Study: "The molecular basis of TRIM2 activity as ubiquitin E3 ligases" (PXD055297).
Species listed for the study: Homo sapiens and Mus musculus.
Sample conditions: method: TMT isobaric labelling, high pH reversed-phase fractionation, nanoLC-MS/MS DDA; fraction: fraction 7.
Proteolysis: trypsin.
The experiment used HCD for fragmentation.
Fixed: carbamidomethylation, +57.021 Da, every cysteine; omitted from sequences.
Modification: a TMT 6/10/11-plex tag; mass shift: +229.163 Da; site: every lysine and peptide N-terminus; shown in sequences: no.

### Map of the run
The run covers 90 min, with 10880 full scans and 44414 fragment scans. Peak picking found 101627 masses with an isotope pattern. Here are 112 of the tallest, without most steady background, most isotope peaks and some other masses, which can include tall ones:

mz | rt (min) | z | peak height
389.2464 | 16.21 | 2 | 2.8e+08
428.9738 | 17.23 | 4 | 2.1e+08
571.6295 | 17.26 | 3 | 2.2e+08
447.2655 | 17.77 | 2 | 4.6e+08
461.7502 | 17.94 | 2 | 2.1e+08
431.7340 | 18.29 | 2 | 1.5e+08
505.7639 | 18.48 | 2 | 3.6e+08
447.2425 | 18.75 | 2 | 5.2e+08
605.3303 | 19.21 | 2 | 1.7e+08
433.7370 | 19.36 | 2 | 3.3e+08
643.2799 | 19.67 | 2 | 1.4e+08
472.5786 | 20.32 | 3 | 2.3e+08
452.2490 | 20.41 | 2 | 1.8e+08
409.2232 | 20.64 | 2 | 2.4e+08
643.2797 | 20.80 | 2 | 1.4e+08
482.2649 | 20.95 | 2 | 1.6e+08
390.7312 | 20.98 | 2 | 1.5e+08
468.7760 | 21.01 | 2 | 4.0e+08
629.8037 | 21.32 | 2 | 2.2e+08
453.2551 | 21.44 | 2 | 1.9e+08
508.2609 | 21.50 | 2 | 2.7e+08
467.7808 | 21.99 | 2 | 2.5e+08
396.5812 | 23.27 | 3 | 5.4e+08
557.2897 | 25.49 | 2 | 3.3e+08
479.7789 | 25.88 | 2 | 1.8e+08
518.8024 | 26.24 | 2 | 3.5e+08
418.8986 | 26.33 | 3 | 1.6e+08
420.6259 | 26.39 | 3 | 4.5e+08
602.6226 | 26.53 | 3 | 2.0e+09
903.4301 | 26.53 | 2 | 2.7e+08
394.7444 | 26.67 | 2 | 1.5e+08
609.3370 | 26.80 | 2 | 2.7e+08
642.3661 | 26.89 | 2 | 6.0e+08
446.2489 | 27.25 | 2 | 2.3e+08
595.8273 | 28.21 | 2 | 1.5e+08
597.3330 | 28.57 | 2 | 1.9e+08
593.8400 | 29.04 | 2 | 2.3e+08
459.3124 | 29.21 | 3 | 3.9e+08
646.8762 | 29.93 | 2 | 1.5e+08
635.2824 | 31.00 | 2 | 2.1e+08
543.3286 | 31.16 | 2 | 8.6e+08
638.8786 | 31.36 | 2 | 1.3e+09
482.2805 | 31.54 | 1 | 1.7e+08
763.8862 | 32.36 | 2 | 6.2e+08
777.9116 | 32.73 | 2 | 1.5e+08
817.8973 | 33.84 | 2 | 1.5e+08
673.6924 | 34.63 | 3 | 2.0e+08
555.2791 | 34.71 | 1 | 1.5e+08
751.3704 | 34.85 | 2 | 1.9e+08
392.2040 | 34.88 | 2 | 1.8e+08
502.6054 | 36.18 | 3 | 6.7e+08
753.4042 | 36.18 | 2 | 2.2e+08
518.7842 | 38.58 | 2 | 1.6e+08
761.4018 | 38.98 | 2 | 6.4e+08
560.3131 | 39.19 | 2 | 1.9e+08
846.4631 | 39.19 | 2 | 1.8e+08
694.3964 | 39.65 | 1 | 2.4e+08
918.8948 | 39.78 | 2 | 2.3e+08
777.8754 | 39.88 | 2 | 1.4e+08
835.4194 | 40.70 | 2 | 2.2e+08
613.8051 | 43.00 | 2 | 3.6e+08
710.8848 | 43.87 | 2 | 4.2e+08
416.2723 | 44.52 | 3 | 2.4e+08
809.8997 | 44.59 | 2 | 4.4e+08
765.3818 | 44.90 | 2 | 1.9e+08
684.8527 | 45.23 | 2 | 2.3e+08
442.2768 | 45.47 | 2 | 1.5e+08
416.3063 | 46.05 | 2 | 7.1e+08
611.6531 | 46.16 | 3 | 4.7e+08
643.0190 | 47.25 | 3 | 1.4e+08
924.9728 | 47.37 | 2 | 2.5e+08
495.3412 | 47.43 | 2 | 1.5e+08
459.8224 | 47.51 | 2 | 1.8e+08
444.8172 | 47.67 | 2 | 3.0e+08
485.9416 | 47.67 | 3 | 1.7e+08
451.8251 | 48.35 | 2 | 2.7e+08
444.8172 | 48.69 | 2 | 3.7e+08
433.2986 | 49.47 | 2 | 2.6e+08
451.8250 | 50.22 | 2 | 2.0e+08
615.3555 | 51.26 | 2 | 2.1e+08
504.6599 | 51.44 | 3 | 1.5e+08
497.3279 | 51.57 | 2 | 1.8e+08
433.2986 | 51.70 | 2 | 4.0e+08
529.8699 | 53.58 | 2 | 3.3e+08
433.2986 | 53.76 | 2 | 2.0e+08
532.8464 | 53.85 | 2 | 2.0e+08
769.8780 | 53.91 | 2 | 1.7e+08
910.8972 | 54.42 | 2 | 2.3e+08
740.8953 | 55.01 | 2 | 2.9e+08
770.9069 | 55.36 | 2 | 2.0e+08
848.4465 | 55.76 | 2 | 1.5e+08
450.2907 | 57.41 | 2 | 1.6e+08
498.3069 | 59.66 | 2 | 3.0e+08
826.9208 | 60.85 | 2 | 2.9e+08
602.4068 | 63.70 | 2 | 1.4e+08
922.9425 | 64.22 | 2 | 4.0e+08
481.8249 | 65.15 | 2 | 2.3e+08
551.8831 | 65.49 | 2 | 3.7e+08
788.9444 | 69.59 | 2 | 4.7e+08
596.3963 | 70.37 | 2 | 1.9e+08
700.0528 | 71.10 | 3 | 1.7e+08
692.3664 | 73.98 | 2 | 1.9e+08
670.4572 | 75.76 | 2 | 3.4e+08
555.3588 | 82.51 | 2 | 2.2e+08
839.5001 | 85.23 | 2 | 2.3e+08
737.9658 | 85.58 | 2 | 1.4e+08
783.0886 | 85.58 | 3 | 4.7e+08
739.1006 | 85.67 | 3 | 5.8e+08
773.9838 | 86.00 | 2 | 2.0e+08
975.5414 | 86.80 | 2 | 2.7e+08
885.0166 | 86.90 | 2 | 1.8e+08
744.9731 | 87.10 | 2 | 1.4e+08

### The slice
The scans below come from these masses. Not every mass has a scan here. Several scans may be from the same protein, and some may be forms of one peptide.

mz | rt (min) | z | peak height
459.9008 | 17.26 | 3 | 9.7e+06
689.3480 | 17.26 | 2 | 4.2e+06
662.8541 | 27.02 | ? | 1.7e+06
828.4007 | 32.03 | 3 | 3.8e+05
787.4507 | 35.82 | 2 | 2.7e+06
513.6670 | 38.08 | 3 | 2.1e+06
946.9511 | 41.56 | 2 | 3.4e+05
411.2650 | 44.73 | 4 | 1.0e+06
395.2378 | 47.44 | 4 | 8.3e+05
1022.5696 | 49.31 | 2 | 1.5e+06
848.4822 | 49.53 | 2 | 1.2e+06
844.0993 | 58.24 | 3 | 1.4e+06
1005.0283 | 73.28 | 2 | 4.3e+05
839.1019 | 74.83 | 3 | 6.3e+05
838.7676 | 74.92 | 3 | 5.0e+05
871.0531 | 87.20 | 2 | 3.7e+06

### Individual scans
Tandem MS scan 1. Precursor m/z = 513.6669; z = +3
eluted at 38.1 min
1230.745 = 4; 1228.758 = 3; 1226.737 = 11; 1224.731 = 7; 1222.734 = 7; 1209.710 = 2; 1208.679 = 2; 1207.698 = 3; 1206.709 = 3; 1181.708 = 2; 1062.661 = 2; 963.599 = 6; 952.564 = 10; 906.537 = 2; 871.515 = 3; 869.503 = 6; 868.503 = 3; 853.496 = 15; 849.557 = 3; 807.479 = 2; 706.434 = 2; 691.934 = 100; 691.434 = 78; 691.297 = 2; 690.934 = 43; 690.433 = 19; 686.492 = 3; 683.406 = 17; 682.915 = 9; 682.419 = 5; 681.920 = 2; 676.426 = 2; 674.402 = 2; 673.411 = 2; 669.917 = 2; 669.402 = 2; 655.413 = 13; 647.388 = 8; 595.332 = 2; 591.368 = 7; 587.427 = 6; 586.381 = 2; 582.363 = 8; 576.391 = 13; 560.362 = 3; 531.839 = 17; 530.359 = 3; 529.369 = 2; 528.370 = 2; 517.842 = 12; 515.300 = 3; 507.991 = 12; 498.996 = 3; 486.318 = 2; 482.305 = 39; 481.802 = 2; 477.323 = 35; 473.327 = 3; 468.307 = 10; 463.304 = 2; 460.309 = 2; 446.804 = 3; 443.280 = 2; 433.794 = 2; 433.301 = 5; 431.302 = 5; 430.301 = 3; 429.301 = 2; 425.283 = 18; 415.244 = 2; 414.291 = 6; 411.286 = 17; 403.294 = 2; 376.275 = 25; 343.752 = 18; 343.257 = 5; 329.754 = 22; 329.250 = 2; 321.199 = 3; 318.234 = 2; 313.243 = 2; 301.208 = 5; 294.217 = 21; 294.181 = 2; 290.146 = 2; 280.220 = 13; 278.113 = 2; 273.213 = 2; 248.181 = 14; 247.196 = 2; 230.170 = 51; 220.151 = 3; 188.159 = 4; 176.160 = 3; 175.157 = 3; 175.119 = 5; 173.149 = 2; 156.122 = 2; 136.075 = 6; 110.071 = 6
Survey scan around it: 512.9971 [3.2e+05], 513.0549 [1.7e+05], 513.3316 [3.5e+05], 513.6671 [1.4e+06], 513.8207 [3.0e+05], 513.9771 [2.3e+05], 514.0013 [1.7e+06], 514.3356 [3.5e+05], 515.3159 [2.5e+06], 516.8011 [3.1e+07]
Assigned peaks: 136.075 = imm Y, 230.170 = whole tag, 294.217 = b1^2, 343.752 = b2^2, 376.275 = y1, 425.283 = b3^2, 477.323 = y2, 482.305 = b4^2, 507.991 = precursor-17^3, 531.839 = b5^2, 576.391 = y3, 582.363 = b6^2, 587.427 = b1, 673.411 = y4-17, 686.492 = b2, 690.433 = y4, 849.557 = b3, 853.496 = y5, 952.564 = y6, 963.599 = b4, 1062.661 = b5
Candidates, best first:
1. KVYNVTK, very high, 99%
Source protein: Acyl-CoA 6-desaturase (Fads2, Q9Z0R9)

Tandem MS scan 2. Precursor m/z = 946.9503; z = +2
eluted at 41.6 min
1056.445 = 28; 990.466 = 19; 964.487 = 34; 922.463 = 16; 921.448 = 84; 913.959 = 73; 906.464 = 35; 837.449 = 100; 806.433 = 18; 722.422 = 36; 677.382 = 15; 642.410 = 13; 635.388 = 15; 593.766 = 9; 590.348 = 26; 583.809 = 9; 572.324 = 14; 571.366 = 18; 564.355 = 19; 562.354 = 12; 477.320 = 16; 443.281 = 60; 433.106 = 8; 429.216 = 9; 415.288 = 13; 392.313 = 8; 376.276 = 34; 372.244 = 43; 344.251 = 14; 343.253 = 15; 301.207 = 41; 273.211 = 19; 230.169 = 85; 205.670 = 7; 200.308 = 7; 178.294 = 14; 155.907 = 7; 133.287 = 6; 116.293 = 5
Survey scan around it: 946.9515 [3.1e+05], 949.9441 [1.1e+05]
Assigned peaks: 230.169 = whole tag, 273.211 = a1, 301.207 = b1, 344.251 = a2, 372.244 = b2, 376.276 = y1, 477.320 = y2, 1056.445 = b7
Candidates, best first:
1. AAMDFCMNMNTK picked at isotope +1, moderate, 75%
2. something else, very low, 25%
Source protein: Regulator of nonsense transcripts 2 (Upf2, A2AT37), if the peptide is right

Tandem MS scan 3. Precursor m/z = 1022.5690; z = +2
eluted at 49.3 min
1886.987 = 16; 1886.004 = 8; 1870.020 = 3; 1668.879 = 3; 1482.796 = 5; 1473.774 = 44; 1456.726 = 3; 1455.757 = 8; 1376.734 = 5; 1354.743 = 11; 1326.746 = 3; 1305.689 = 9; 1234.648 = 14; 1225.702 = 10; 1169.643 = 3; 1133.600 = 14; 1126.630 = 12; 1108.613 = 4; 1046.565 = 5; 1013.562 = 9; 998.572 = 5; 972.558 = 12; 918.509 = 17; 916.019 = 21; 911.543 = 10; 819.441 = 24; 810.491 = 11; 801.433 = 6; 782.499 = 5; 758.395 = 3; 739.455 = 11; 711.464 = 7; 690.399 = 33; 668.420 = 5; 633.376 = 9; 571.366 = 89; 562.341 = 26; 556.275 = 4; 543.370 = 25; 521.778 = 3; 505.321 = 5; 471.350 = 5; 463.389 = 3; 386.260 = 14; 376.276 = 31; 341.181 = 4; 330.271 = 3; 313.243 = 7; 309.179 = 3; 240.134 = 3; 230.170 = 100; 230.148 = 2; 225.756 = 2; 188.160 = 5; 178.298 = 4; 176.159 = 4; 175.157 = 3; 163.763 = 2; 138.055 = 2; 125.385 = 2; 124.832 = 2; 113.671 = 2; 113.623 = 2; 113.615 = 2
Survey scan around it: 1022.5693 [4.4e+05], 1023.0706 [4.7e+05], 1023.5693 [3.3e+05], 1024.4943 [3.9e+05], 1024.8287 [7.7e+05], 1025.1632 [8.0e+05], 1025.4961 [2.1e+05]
Assigned peaks: nothing assigned
Candidates, best first: unassigned

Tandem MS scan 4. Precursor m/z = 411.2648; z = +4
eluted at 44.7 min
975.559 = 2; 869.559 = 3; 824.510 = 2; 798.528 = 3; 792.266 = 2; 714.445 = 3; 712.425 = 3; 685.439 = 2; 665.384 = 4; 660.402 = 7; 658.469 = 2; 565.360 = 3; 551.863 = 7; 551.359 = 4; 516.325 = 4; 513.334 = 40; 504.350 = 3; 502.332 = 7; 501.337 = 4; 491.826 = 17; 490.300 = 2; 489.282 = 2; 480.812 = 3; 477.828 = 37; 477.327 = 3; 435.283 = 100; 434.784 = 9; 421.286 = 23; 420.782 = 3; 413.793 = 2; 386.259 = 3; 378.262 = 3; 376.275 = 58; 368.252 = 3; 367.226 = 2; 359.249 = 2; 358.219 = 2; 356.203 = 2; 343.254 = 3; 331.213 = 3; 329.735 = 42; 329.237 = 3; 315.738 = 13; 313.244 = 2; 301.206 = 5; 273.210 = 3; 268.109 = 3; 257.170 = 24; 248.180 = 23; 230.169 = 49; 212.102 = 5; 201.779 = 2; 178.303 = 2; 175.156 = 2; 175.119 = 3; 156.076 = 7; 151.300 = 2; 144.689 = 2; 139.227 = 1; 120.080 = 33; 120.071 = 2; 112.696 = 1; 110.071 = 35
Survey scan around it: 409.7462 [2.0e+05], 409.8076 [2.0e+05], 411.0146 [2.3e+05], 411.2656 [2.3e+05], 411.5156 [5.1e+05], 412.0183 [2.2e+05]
Assigned peaks: 110.071 = imm H, 120.080 = imm F, 212.102 = int. PN, 230.169 = whole tag, 257.170 = y2^2, 273.210 = a1, 301.206 = b1, 329.735 = b2^2, 359.249 = y1-17, 376.275 = y1, 378.262 = b3^2, 435.283 = b4^2, 491.826 = b5^2, 513.334 = y2, 565.360 = b6^2, 658.469 = b2, 660.402 = y3, 869.559 = b4
Candidates, best first:
1. AKPNIFHK, very high, 99%
Source protein: Acyl-CoA 6-desaturase (Fads2, Q9Z0R9) (or a close relative)

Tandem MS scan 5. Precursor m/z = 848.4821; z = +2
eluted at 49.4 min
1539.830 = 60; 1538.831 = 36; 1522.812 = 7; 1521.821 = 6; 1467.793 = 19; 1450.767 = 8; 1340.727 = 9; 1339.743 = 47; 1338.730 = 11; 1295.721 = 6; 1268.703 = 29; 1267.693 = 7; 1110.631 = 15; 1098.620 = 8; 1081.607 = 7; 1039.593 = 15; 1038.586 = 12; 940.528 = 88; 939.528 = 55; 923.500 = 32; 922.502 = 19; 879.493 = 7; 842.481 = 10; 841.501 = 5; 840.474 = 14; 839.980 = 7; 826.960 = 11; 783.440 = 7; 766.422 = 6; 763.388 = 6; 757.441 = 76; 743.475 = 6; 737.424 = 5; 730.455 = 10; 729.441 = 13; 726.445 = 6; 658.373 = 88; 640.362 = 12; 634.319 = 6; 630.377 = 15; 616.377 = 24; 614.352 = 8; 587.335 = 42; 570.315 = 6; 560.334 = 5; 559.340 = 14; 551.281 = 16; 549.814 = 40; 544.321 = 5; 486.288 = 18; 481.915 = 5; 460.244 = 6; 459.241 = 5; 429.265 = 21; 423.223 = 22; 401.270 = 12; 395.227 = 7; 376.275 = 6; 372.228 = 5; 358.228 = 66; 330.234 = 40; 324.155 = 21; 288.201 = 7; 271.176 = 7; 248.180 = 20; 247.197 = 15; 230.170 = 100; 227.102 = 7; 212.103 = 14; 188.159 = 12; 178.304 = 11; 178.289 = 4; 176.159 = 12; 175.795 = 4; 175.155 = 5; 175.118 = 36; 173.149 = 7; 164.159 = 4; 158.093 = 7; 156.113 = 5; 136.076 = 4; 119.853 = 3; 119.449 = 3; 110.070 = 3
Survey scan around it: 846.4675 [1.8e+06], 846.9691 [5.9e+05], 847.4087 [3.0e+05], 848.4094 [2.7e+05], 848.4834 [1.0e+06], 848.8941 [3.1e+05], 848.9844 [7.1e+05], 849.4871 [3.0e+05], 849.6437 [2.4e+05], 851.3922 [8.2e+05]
Assigned peaks: 158.093 = y1-17, 175.118 = y1, 230.170 = whole tag, 271.176 = y2-17, 288.201 = y2, 324.155 = int. PPE, 330.234 = a1, 358.228 = b1, 372.228 = y3-17, 401.270 = a2, 423.223 = int. VPPE, 429.265 = b2, 486.288 = b3, 551.281 = int. PPEVQ, 559.340 = a4, 570.315 = b4-17, 587.335 = b4, 616.377 = y5, 630.377 = a5, 640.362 = b5-18, 658.373 = b5, 729.441 = a6, 757.441 = b6, 839.980 = precursor-17^2, 840.474 = precursor-17^2 13C, 842.481 = y7, 922.502 = y8-17, 939.528 = y8, 1038.586 = y9, 1039.593 = y9 13C, 1267.693 = y12, 1338.730 = y13, 1521.821 = b13, 1522.812 = b13 13C
Candidates, best first:
1. QAGTAVPPEVQTLR, very high, 99%
Source protein: Coiled-coil domain-containing protein 22 (Ccdc22, Q9JIG7)

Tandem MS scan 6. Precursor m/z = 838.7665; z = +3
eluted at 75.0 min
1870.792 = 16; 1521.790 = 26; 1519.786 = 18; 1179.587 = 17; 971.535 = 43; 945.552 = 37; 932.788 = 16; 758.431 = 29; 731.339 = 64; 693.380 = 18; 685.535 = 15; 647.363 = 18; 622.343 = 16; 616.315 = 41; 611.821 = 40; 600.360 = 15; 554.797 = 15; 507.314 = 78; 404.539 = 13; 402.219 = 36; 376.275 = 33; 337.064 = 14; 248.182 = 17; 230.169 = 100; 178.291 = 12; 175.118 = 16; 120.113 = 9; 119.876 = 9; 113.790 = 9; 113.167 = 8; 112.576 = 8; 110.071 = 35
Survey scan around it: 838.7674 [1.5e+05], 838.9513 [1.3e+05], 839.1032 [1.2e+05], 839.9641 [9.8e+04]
Assigned peaks: 110.071 = imm H, 230.169 = whole tag, 376.275 = y1, 507.314 = y2, 554.797 = b8^2, 600.360 = b3, 611.821 = b9^2, 622.343 = y3, 693.380 = y4, 758.431 = b5, 971.535 = b7, 1179.587 = y8
Candidates, best first:
1. EQLASVNHNIEEVEADMK, very high, 99%
Source protein: Coiled-coil domain-containing protein 22 (Ccdc22, Q9JIG7)

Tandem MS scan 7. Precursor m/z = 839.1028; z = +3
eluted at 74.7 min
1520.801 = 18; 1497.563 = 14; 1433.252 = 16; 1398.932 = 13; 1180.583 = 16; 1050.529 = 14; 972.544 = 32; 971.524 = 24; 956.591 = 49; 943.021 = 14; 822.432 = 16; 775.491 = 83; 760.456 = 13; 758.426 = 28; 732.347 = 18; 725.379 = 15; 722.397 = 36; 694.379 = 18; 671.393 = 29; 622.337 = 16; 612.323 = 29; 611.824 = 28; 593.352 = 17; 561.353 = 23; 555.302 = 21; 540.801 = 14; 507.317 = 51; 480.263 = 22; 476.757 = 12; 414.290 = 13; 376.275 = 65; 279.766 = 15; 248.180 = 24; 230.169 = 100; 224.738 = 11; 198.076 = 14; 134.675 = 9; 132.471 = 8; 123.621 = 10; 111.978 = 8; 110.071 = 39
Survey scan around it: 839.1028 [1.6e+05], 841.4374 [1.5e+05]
Assigned peaks: 110.071 = imm H, 230.169 = whole tag, 376.275 = y1, 507.317 = y2, 611.824 = b9^2, 612.323 = b9^2 13C, 622.337 = y3, 671.393 = b4, 758.426 = b5, 822.432 = y5, 971.524 = b7, 1050.529 = y7
Candidates, best first:
1. EQLASVNHNIEEVEADMK picked at isotope +1, very high, 99%
Source protein: Coiled-coil domain-containing protein 22 (Ccdc22, Q9JIG7)

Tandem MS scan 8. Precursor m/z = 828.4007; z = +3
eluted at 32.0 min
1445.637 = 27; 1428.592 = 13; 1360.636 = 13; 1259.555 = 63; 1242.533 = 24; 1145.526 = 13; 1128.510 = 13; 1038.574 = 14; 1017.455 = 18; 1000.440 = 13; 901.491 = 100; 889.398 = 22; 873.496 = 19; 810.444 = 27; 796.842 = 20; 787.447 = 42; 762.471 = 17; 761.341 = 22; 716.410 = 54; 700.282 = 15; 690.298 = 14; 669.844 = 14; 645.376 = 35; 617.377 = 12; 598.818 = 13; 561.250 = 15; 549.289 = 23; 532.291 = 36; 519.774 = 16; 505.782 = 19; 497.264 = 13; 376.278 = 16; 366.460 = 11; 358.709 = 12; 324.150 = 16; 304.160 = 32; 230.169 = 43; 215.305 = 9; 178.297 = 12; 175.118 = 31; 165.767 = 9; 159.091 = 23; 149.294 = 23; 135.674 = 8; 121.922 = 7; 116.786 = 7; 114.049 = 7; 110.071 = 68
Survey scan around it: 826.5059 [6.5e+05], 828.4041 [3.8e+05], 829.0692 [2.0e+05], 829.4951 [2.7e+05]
Assigned peaks: 110.071 = imm H, 159.091 = imm W, 175.118 = y1, 230.169 = whole tag, 304.160 = y2, 519.774 = b8^2, 532.291 = b3, 617.377 = a4, 645.376 = b4, 669.844 = b10^2, 690.298 = y5, 716.410 = b5, 761.341 = y6, 787.447 = b6, 873.496 = a7, 889.398 = y7, 901.491 = b7, 1000.440 = y8-17, 1017.455 = y8, 1242.533 = y10-17, 1259.555 = y10, 1445.637 = y11
Candidates, best first:
1. SSQLAANHWNQQQAEQEER, very high, 99%
Source protein: Regulator of nonsense transcripts 2 (Upf2, A2AT37)

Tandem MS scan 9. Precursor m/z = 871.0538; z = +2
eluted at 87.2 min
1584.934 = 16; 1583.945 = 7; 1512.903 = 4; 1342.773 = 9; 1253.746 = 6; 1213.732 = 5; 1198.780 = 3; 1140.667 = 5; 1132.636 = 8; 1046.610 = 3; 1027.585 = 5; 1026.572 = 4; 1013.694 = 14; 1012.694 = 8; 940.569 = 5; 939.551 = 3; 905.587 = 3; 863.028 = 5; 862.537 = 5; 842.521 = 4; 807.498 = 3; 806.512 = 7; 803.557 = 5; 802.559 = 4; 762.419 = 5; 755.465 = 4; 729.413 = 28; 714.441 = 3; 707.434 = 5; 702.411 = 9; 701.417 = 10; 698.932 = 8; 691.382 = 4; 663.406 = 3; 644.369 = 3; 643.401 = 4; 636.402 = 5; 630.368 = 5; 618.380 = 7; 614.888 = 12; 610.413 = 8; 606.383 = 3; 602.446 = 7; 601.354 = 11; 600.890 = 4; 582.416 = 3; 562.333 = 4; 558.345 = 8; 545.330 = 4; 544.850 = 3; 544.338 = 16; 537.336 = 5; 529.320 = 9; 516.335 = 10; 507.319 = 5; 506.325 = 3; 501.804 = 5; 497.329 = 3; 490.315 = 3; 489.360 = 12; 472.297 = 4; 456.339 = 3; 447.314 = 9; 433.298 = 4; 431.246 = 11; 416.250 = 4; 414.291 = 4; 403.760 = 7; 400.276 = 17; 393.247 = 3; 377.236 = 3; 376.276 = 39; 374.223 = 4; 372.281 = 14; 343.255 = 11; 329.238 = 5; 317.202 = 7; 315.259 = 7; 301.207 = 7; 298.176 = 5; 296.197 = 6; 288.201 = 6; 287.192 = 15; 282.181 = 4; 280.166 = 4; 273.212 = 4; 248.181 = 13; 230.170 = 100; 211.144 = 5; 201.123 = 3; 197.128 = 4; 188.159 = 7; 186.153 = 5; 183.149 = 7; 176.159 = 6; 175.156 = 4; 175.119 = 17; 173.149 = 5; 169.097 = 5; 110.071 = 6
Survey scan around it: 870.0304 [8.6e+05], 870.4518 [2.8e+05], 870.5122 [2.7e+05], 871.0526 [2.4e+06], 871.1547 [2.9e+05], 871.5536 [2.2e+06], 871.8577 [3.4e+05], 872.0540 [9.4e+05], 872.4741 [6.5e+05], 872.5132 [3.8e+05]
Assigned peaks: 230.170 = whole tag, 280.166 = int. PLS-18, 298.176 = int. PLS, 317.202 = b1, 374.223 = b2, 376.276 = y1, 431.246 = b3, 489.360 = y2, 516.335 = a4, 544.338 = b4, 601.354 = b5, 602.446 = y3, 701.417 = a6, 729.413 = b6, 802.559 = y5, 862.537 = precursor-17^2, 939.551 = b8, 1012.694 = y7, 1026.572 = b9
Candidates, best first:
1. SGGIGQPLSLLLK, very high, 99%
Source protein: Malate dehydrogenase, mitochondrial (Mdh2, P08249)

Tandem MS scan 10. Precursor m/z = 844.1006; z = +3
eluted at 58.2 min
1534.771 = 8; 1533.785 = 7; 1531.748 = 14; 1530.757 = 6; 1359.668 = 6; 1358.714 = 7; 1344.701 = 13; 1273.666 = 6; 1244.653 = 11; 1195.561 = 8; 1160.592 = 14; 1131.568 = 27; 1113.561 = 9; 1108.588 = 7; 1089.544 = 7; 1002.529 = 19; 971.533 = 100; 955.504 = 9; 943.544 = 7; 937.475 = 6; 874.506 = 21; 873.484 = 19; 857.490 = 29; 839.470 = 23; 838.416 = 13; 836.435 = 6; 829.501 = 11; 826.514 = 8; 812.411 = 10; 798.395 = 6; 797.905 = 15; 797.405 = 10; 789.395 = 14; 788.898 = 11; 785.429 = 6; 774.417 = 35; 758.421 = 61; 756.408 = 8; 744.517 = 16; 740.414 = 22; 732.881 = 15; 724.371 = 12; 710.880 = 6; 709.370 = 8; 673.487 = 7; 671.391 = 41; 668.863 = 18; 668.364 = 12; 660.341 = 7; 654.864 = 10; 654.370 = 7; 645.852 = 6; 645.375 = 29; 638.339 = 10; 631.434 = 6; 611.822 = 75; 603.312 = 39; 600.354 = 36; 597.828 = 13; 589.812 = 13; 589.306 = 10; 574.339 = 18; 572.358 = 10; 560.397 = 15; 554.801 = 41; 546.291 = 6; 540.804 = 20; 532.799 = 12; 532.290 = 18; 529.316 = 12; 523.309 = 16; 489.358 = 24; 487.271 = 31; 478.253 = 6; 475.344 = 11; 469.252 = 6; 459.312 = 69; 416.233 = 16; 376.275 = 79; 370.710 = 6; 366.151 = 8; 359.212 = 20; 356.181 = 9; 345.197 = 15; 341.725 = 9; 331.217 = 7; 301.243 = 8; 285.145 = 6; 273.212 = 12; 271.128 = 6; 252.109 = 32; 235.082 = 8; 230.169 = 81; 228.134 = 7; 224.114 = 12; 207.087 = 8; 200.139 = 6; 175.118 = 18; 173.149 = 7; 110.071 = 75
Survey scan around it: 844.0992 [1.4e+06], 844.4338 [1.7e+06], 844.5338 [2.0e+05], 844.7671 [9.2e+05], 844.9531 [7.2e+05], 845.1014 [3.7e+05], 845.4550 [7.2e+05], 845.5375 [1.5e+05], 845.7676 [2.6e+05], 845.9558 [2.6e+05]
Relative to scan 6, the neutral mass is about 16.00 Da heavier. Shared peaks include scan 6's b3, b5, b7, b8^2, b9^2 and y1. Moved by the same mass: that scan's y2 to 523.309, y3 to 638.339, y4 to 709.370.
Assigned peaks: 110.071 = imm H, 200.139 = int. NI-28, 224.114 = int. NH-28, 228.134 = int. NI, 230.169 = whole tag, 252.109 = int. NH, 331.217 = a1, 359.212 = b1, 366.151 = int. NHN, 376.275 = y1, 459.312 = y2-64, 469.252 = y6^2, 487.271 = b2, 523.309 = y2, 546.291 = b8-17^2, 554.801 = b8^2, 572.358 = a3, 574.339 = y3-64, 600.354 = b3, 603.312 = b9-17^2, 611.822 = b9^2, 638.339 = y3, 645.375 = y4-64, 654.370 = b4-17, 668.364 = b10^2, 668.863 = b10^2 13C, 671.391 = b4, 709.370 = y4, 724.371 = b11-17^2, 732.881 = b11^2, 740.414 = b5-18, 758.421 = b5, 774.417 = y5-64, 788.898 = b12-17^2, 789.395 = b12-17^2 13C, 797.405 = b12^2, 797.905 = b12^2 13C, 829.501 = a6, 838.416 = y5, 839.470 = b6-18, 857.490 = b6, 873.484 = y6-64, 937.475 = y6, 943.544 = a7, 971.533 = b7, 1002.529 = y7-64, 1108.588 = b8, 1131.568 = y8-64, 1195.561 = y8, 1244.653 = y9-64
Candidates, best first:
1. EQLASVNHNIEEVEADM[Oxidation]K, very high, 99%
Source protein: Coiled-coil domain-containing protein 22 (Ccdc22, Q9JIG7)

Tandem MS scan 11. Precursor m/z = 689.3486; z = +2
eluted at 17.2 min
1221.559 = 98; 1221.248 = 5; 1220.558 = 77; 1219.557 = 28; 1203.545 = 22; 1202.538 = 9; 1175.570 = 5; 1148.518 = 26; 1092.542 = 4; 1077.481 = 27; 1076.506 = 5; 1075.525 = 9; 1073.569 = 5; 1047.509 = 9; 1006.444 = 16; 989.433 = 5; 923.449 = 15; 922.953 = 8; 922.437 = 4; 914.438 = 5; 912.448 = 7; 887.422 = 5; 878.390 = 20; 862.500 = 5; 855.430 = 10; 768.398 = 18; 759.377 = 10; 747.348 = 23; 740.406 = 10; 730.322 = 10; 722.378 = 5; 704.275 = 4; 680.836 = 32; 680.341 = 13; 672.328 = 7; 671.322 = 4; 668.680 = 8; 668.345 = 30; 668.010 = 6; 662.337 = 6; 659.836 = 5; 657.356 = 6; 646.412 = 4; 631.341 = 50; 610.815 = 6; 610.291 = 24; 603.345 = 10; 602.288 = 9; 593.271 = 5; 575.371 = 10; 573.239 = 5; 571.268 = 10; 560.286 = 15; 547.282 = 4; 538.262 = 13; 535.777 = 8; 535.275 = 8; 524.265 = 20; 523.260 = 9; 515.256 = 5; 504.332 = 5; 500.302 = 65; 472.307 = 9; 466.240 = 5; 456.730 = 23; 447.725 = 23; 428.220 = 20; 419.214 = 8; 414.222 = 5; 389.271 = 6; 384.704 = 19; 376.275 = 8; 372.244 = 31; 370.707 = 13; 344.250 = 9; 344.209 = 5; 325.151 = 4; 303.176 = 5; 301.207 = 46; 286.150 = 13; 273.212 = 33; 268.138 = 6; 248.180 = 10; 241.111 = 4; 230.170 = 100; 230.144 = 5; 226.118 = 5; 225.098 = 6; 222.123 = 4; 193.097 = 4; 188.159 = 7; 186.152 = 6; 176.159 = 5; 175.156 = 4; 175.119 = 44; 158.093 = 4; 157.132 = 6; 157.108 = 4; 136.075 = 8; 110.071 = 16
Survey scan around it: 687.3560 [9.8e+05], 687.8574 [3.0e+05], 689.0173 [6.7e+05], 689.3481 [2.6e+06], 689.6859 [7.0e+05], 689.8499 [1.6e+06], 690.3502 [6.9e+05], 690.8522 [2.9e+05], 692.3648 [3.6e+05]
Assigned peaks: 110.071 = imm H, 136.075 = imm Y, 157.108 = y1-18, 158.093 = y1-17, 175.119 = y1, 225.098 = int. HS, 230.170 = whole tag, 273.212 = a1, 286.150 = y2-17, 301.207 = b1, 303.176 = y2, 344.250 = a2, 372.244 = b2, 384.704 = b5^2, 419.214 = b6-18^2, 428.220 = b6^2, 447.725 = b7-18^2, 456.730 = b7^2, 466.240 = y3, 472.307 = a3, 500.302 = b3, 523.260 = y4, 538.262 = b8^2, 593.271 = y5-17, 602.288 = b9^2, 603.345 = a4, 610.291 = y5, 631.341 = b4, 680.341 = precursor-18^2, 680.836 = precursor-17^2, 730.322 = y6-17, 740.406 = a5, 747.348 = y6, 768.398 = b5, 855.430 = b6, 878.390 = y7, 912.448 = b7, 989.433 = y8-17, 1006.444 = y8, 1075.525 = b8, 1077.481 = y9
Candidates, best first:
1. AAQMHSGYQR, very high, 99%
Source protein: RNA-binding protein 14 (Rbm14, Q8C2Q3)

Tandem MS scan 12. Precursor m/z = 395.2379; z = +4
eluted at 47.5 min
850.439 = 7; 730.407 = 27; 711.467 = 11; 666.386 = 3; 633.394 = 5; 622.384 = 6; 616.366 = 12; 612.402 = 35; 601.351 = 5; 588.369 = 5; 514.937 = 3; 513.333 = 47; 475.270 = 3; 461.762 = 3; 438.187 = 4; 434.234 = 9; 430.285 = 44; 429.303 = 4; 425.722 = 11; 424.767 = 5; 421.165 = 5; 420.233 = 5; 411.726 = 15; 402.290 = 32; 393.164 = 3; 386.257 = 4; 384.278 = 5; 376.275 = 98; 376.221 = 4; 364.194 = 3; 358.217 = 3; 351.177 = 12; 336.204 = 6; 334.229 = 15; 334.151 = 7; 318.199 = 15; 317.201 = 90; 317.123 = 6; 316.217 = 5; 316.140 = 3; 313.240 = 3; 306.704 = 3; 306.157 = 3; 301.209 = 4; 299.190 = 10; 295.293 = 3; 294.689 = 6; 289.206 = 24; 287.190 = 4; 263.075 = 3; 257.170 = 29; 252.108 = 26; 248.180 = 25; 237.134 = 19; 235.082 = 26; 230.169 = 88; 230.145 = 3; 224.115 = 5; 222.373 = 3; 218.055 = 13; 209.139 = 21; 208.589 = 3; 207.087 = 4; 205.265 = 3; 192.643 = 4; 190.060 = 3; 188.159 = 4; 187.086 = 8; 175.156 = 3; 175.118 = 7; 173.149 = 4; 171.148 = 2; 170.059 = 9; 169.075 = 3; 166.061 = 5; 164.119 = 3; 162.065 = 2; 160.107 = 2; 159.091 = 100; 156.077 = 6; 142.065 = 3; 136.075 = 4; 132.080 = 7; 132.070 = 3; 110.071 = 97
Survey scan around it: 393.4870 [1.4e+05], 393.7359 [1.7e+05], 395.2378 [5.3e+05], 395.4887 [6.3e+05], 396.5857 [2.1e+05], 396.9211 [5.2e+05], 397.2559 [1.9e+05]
Assigned peaks: 110.071 = imm H, 159.091 = imm W, 209.139 = int. HV-28, 224.115 = int. NH-28, 230.169 = whole tag, 237.134 = int. HV, 252.108 = int. NH, 257.170 = y2^2, 289.206 = a1, 306.704 = y3^2, 317.201 = b1, 336.204 = int. HVV, 351.177 = int. NHV, 376.275 = y1, 402.290 = a2, 424.767 = y5^2, 425.722 = b5-17^2, 430.285 = b2, 434.234 = b5^2, 438.187 = int. WNH, 513.333 = y2, 588.369 = a3, 612.402 = y3, 616.366 = b3, 711.467 = y4, 730.407 = b4, 850.439 = b5-17
Candidates, best first:
1. SIWNHVVHK, very high, 99%
Source protein: Acyl-CoA 6-desaturase (Fads2, Q9Z0R9)

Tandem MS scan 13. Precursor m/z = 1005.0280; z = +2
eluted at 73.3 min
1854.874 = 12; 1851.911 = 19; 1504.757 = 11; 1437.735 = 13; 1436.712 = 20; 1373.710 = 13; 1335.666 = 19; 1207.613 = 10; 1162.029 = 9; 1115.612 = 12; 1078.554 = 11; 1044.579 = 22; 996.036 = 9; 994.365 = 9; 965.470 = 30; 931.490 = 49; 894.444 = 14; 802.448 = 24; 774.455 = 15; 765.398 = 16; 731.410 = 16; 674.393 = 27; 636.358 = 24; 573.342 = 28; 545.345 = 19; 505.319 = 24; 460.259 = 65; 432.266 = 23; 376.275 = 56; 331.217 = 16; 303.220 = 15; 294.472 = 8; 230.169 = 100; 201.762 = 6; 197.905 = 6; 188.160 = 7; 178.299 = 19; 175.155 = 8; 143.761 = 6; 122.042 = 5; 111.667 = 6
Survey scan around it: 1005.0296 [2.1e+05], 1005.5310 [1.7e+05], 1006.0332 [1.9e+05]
Assigned peaks: 230.169 = whole tag, 303.220 = a1, 331.217 = b1, 376.275 = y1, 432.266 = a2, 460.259 = b2, 505.319 = y2, 545.345 = a3, 573.342 = b3, 636.358 = y3, 674.393 = b4, 731.410 = b5, 765.398 = y4, 774.455 = a6, 802.448 = b6, 894.444 = y5, 931.490 = b7, 965.470 = y6, 996.036 = precursor-18^2, 1044.579 = b8, 1078.554 = y7, 1115.612 = b9, 1207.613 = y8, 1335.666 = y10, 1373.710 = b11, 1436.712 = y11, 1504.757 = b12
Candidates, best first:
1. TEITGAEIAEEMEK, very high, 99%
Source protein: Arf-GAP with SH3 domain, ANK repeat and PH domain-containing protein 1 (Asap1, Q9QWY8)

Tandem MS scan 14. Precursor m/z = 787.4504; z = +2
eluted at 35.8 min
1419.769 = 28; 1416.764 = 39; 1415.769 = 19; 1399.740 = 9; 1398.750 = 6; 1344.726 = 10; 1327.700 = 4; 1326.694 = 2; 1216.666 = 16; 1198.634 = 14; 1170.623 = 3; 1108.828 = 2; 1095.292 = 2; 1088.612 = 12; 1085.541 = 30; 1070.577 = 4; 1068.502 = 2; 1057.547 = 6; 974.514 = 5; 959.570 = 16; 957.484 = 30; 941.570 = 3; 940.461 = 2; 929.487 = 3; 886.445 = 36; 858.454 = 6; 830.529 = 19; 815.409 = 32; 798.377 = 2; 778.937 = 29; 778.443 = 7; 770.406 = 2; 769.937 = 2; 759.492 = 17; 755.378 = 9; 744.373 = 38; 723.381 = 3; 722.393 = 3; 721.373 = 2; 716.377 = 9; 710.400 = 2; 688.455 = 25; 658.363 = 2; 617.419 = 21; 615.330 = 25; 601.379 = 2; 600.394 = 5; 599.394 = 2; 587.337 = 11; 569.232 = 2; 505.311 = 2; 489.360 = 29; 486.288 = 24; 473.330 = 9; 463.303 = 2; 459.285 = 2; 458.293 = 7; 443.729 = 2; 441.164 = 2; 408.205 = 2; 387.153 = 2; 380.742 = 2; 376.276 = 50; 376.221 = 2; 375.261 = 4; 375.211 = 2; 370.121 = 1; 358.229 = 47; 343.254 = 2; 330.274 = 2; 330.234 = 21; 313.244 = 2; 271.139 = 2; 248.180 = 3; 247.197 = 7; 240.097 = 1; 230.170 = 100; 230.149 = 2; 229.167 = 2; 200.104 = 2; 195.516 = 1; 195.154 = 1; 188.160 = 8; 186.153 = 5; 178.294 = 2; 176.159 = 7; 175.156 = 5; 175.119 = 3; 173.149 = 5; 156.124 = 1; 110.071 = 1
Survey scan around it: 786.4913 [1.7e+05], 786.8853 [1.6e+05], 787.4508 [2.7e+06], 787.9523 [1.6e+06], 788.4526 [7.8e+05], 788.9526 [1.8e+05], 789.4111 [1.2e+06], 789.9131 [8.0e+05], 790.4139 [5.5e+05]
Assigned peaks: 200.104 = int. AQ, 230.170 = whole tag, 271.139 = int. AAQ, 330.234 = a1, 358.229 = b1, 376.276 = y1, 387.153 = int. QEE, 458.293 = a2, 486.288 = b2, 489.360 = y2, 587.337 = a3, 600.394 = y3-17, 615.330 = b3, 617.419 = y3, 688.455 = y4, 716.377 = a4, 744.373 = b4, 759.492 = y5, 778.443 = precursor-18^2, 778.937 = precursor-17^2, 798.377 = b5-17, 815.409 = b5, 830.529 = y6, 858.454 = a6, 886.445 = b6, 929.487 = a7, 940.461 = b7-17, 941.570 = y7-18, 957.484 = b7, 959.570 = y7, 1057.547 = a8, 1085.541 = b8, 1088.612 = y8, 1170.623 = a9, 1198.634 = b9, 1216.666 = y9
Candidates, best first:
1. QQEEAAAQLK, very high, 99%
Source protein: Regulator of nonsense transcripts 2 (Upf2, A2AT37)

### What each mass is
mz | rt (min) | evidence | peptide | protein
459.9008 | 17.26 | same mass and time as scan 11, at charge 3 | AAQMHSGYQR | Rbm14
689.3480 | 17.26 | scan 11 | AAQMHSGYQR | Rbm14
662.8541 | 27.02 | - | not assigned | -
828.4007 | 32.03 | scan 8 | SSQLAANHWNQQQAEQEER | Upf2
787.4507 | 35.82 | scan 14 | QQEEAAAQLK | Upf2
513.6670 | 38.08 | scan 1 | KVYNVTK | Fads2
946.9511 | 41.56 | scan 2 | AAMDFCMNMNTK picked at isotope +1 (uncertain) | Upf2, if the peptide is right
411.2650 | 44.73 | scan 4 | AKPNIFHK | Fads2 (or a close relative)
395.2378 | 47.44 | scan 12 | SIWNHVVHK | Fads2
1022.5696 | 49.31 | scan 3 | not assigned | -
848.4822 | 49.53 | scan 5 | QAGTAVPPEVQTLR | Ccdc22
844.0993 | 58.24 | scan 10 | EQLASVNHNIEEVEADM[Oxidation]K | Ccdc22
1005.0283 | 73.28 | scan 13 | TEITGAEIAEEMEK | Asap1
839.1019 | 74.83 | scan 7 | EQLASVNHNIEEVEADMK picked at isotope +1 | Ccdc22
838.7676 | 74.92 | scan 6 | EQLASVNHNIEEVEADMK | Ccdc22
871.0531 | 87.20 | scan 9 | SGGIGQPLSLLLK | Mdh2

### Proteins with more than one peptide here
- Scans 1, 4 and 12: 3 peptides of Acyl-CoA 6-desaturase (Fads2, Q9Z0R9). These scans cover residues 42-48, 191-199 and 222-229 of its 444 residues. 1 of the peptides could also come from a close relative.
- Scans 5, 6, 7 and 10: 2 peptides of Coiled-coil domain-containing protein 22 (Ccdc22, Q9JIG7). These scans cover residues 14-27 and 339-356 of its 627 residues.
- Scans 8 and 14: 2 peptides of Regulator of nonsense transcripts 2 (Upf2, A2AT37). These scans cover residues 112-121 and 1188-1206 of its 1269 residues. Scan 2 may belong here too.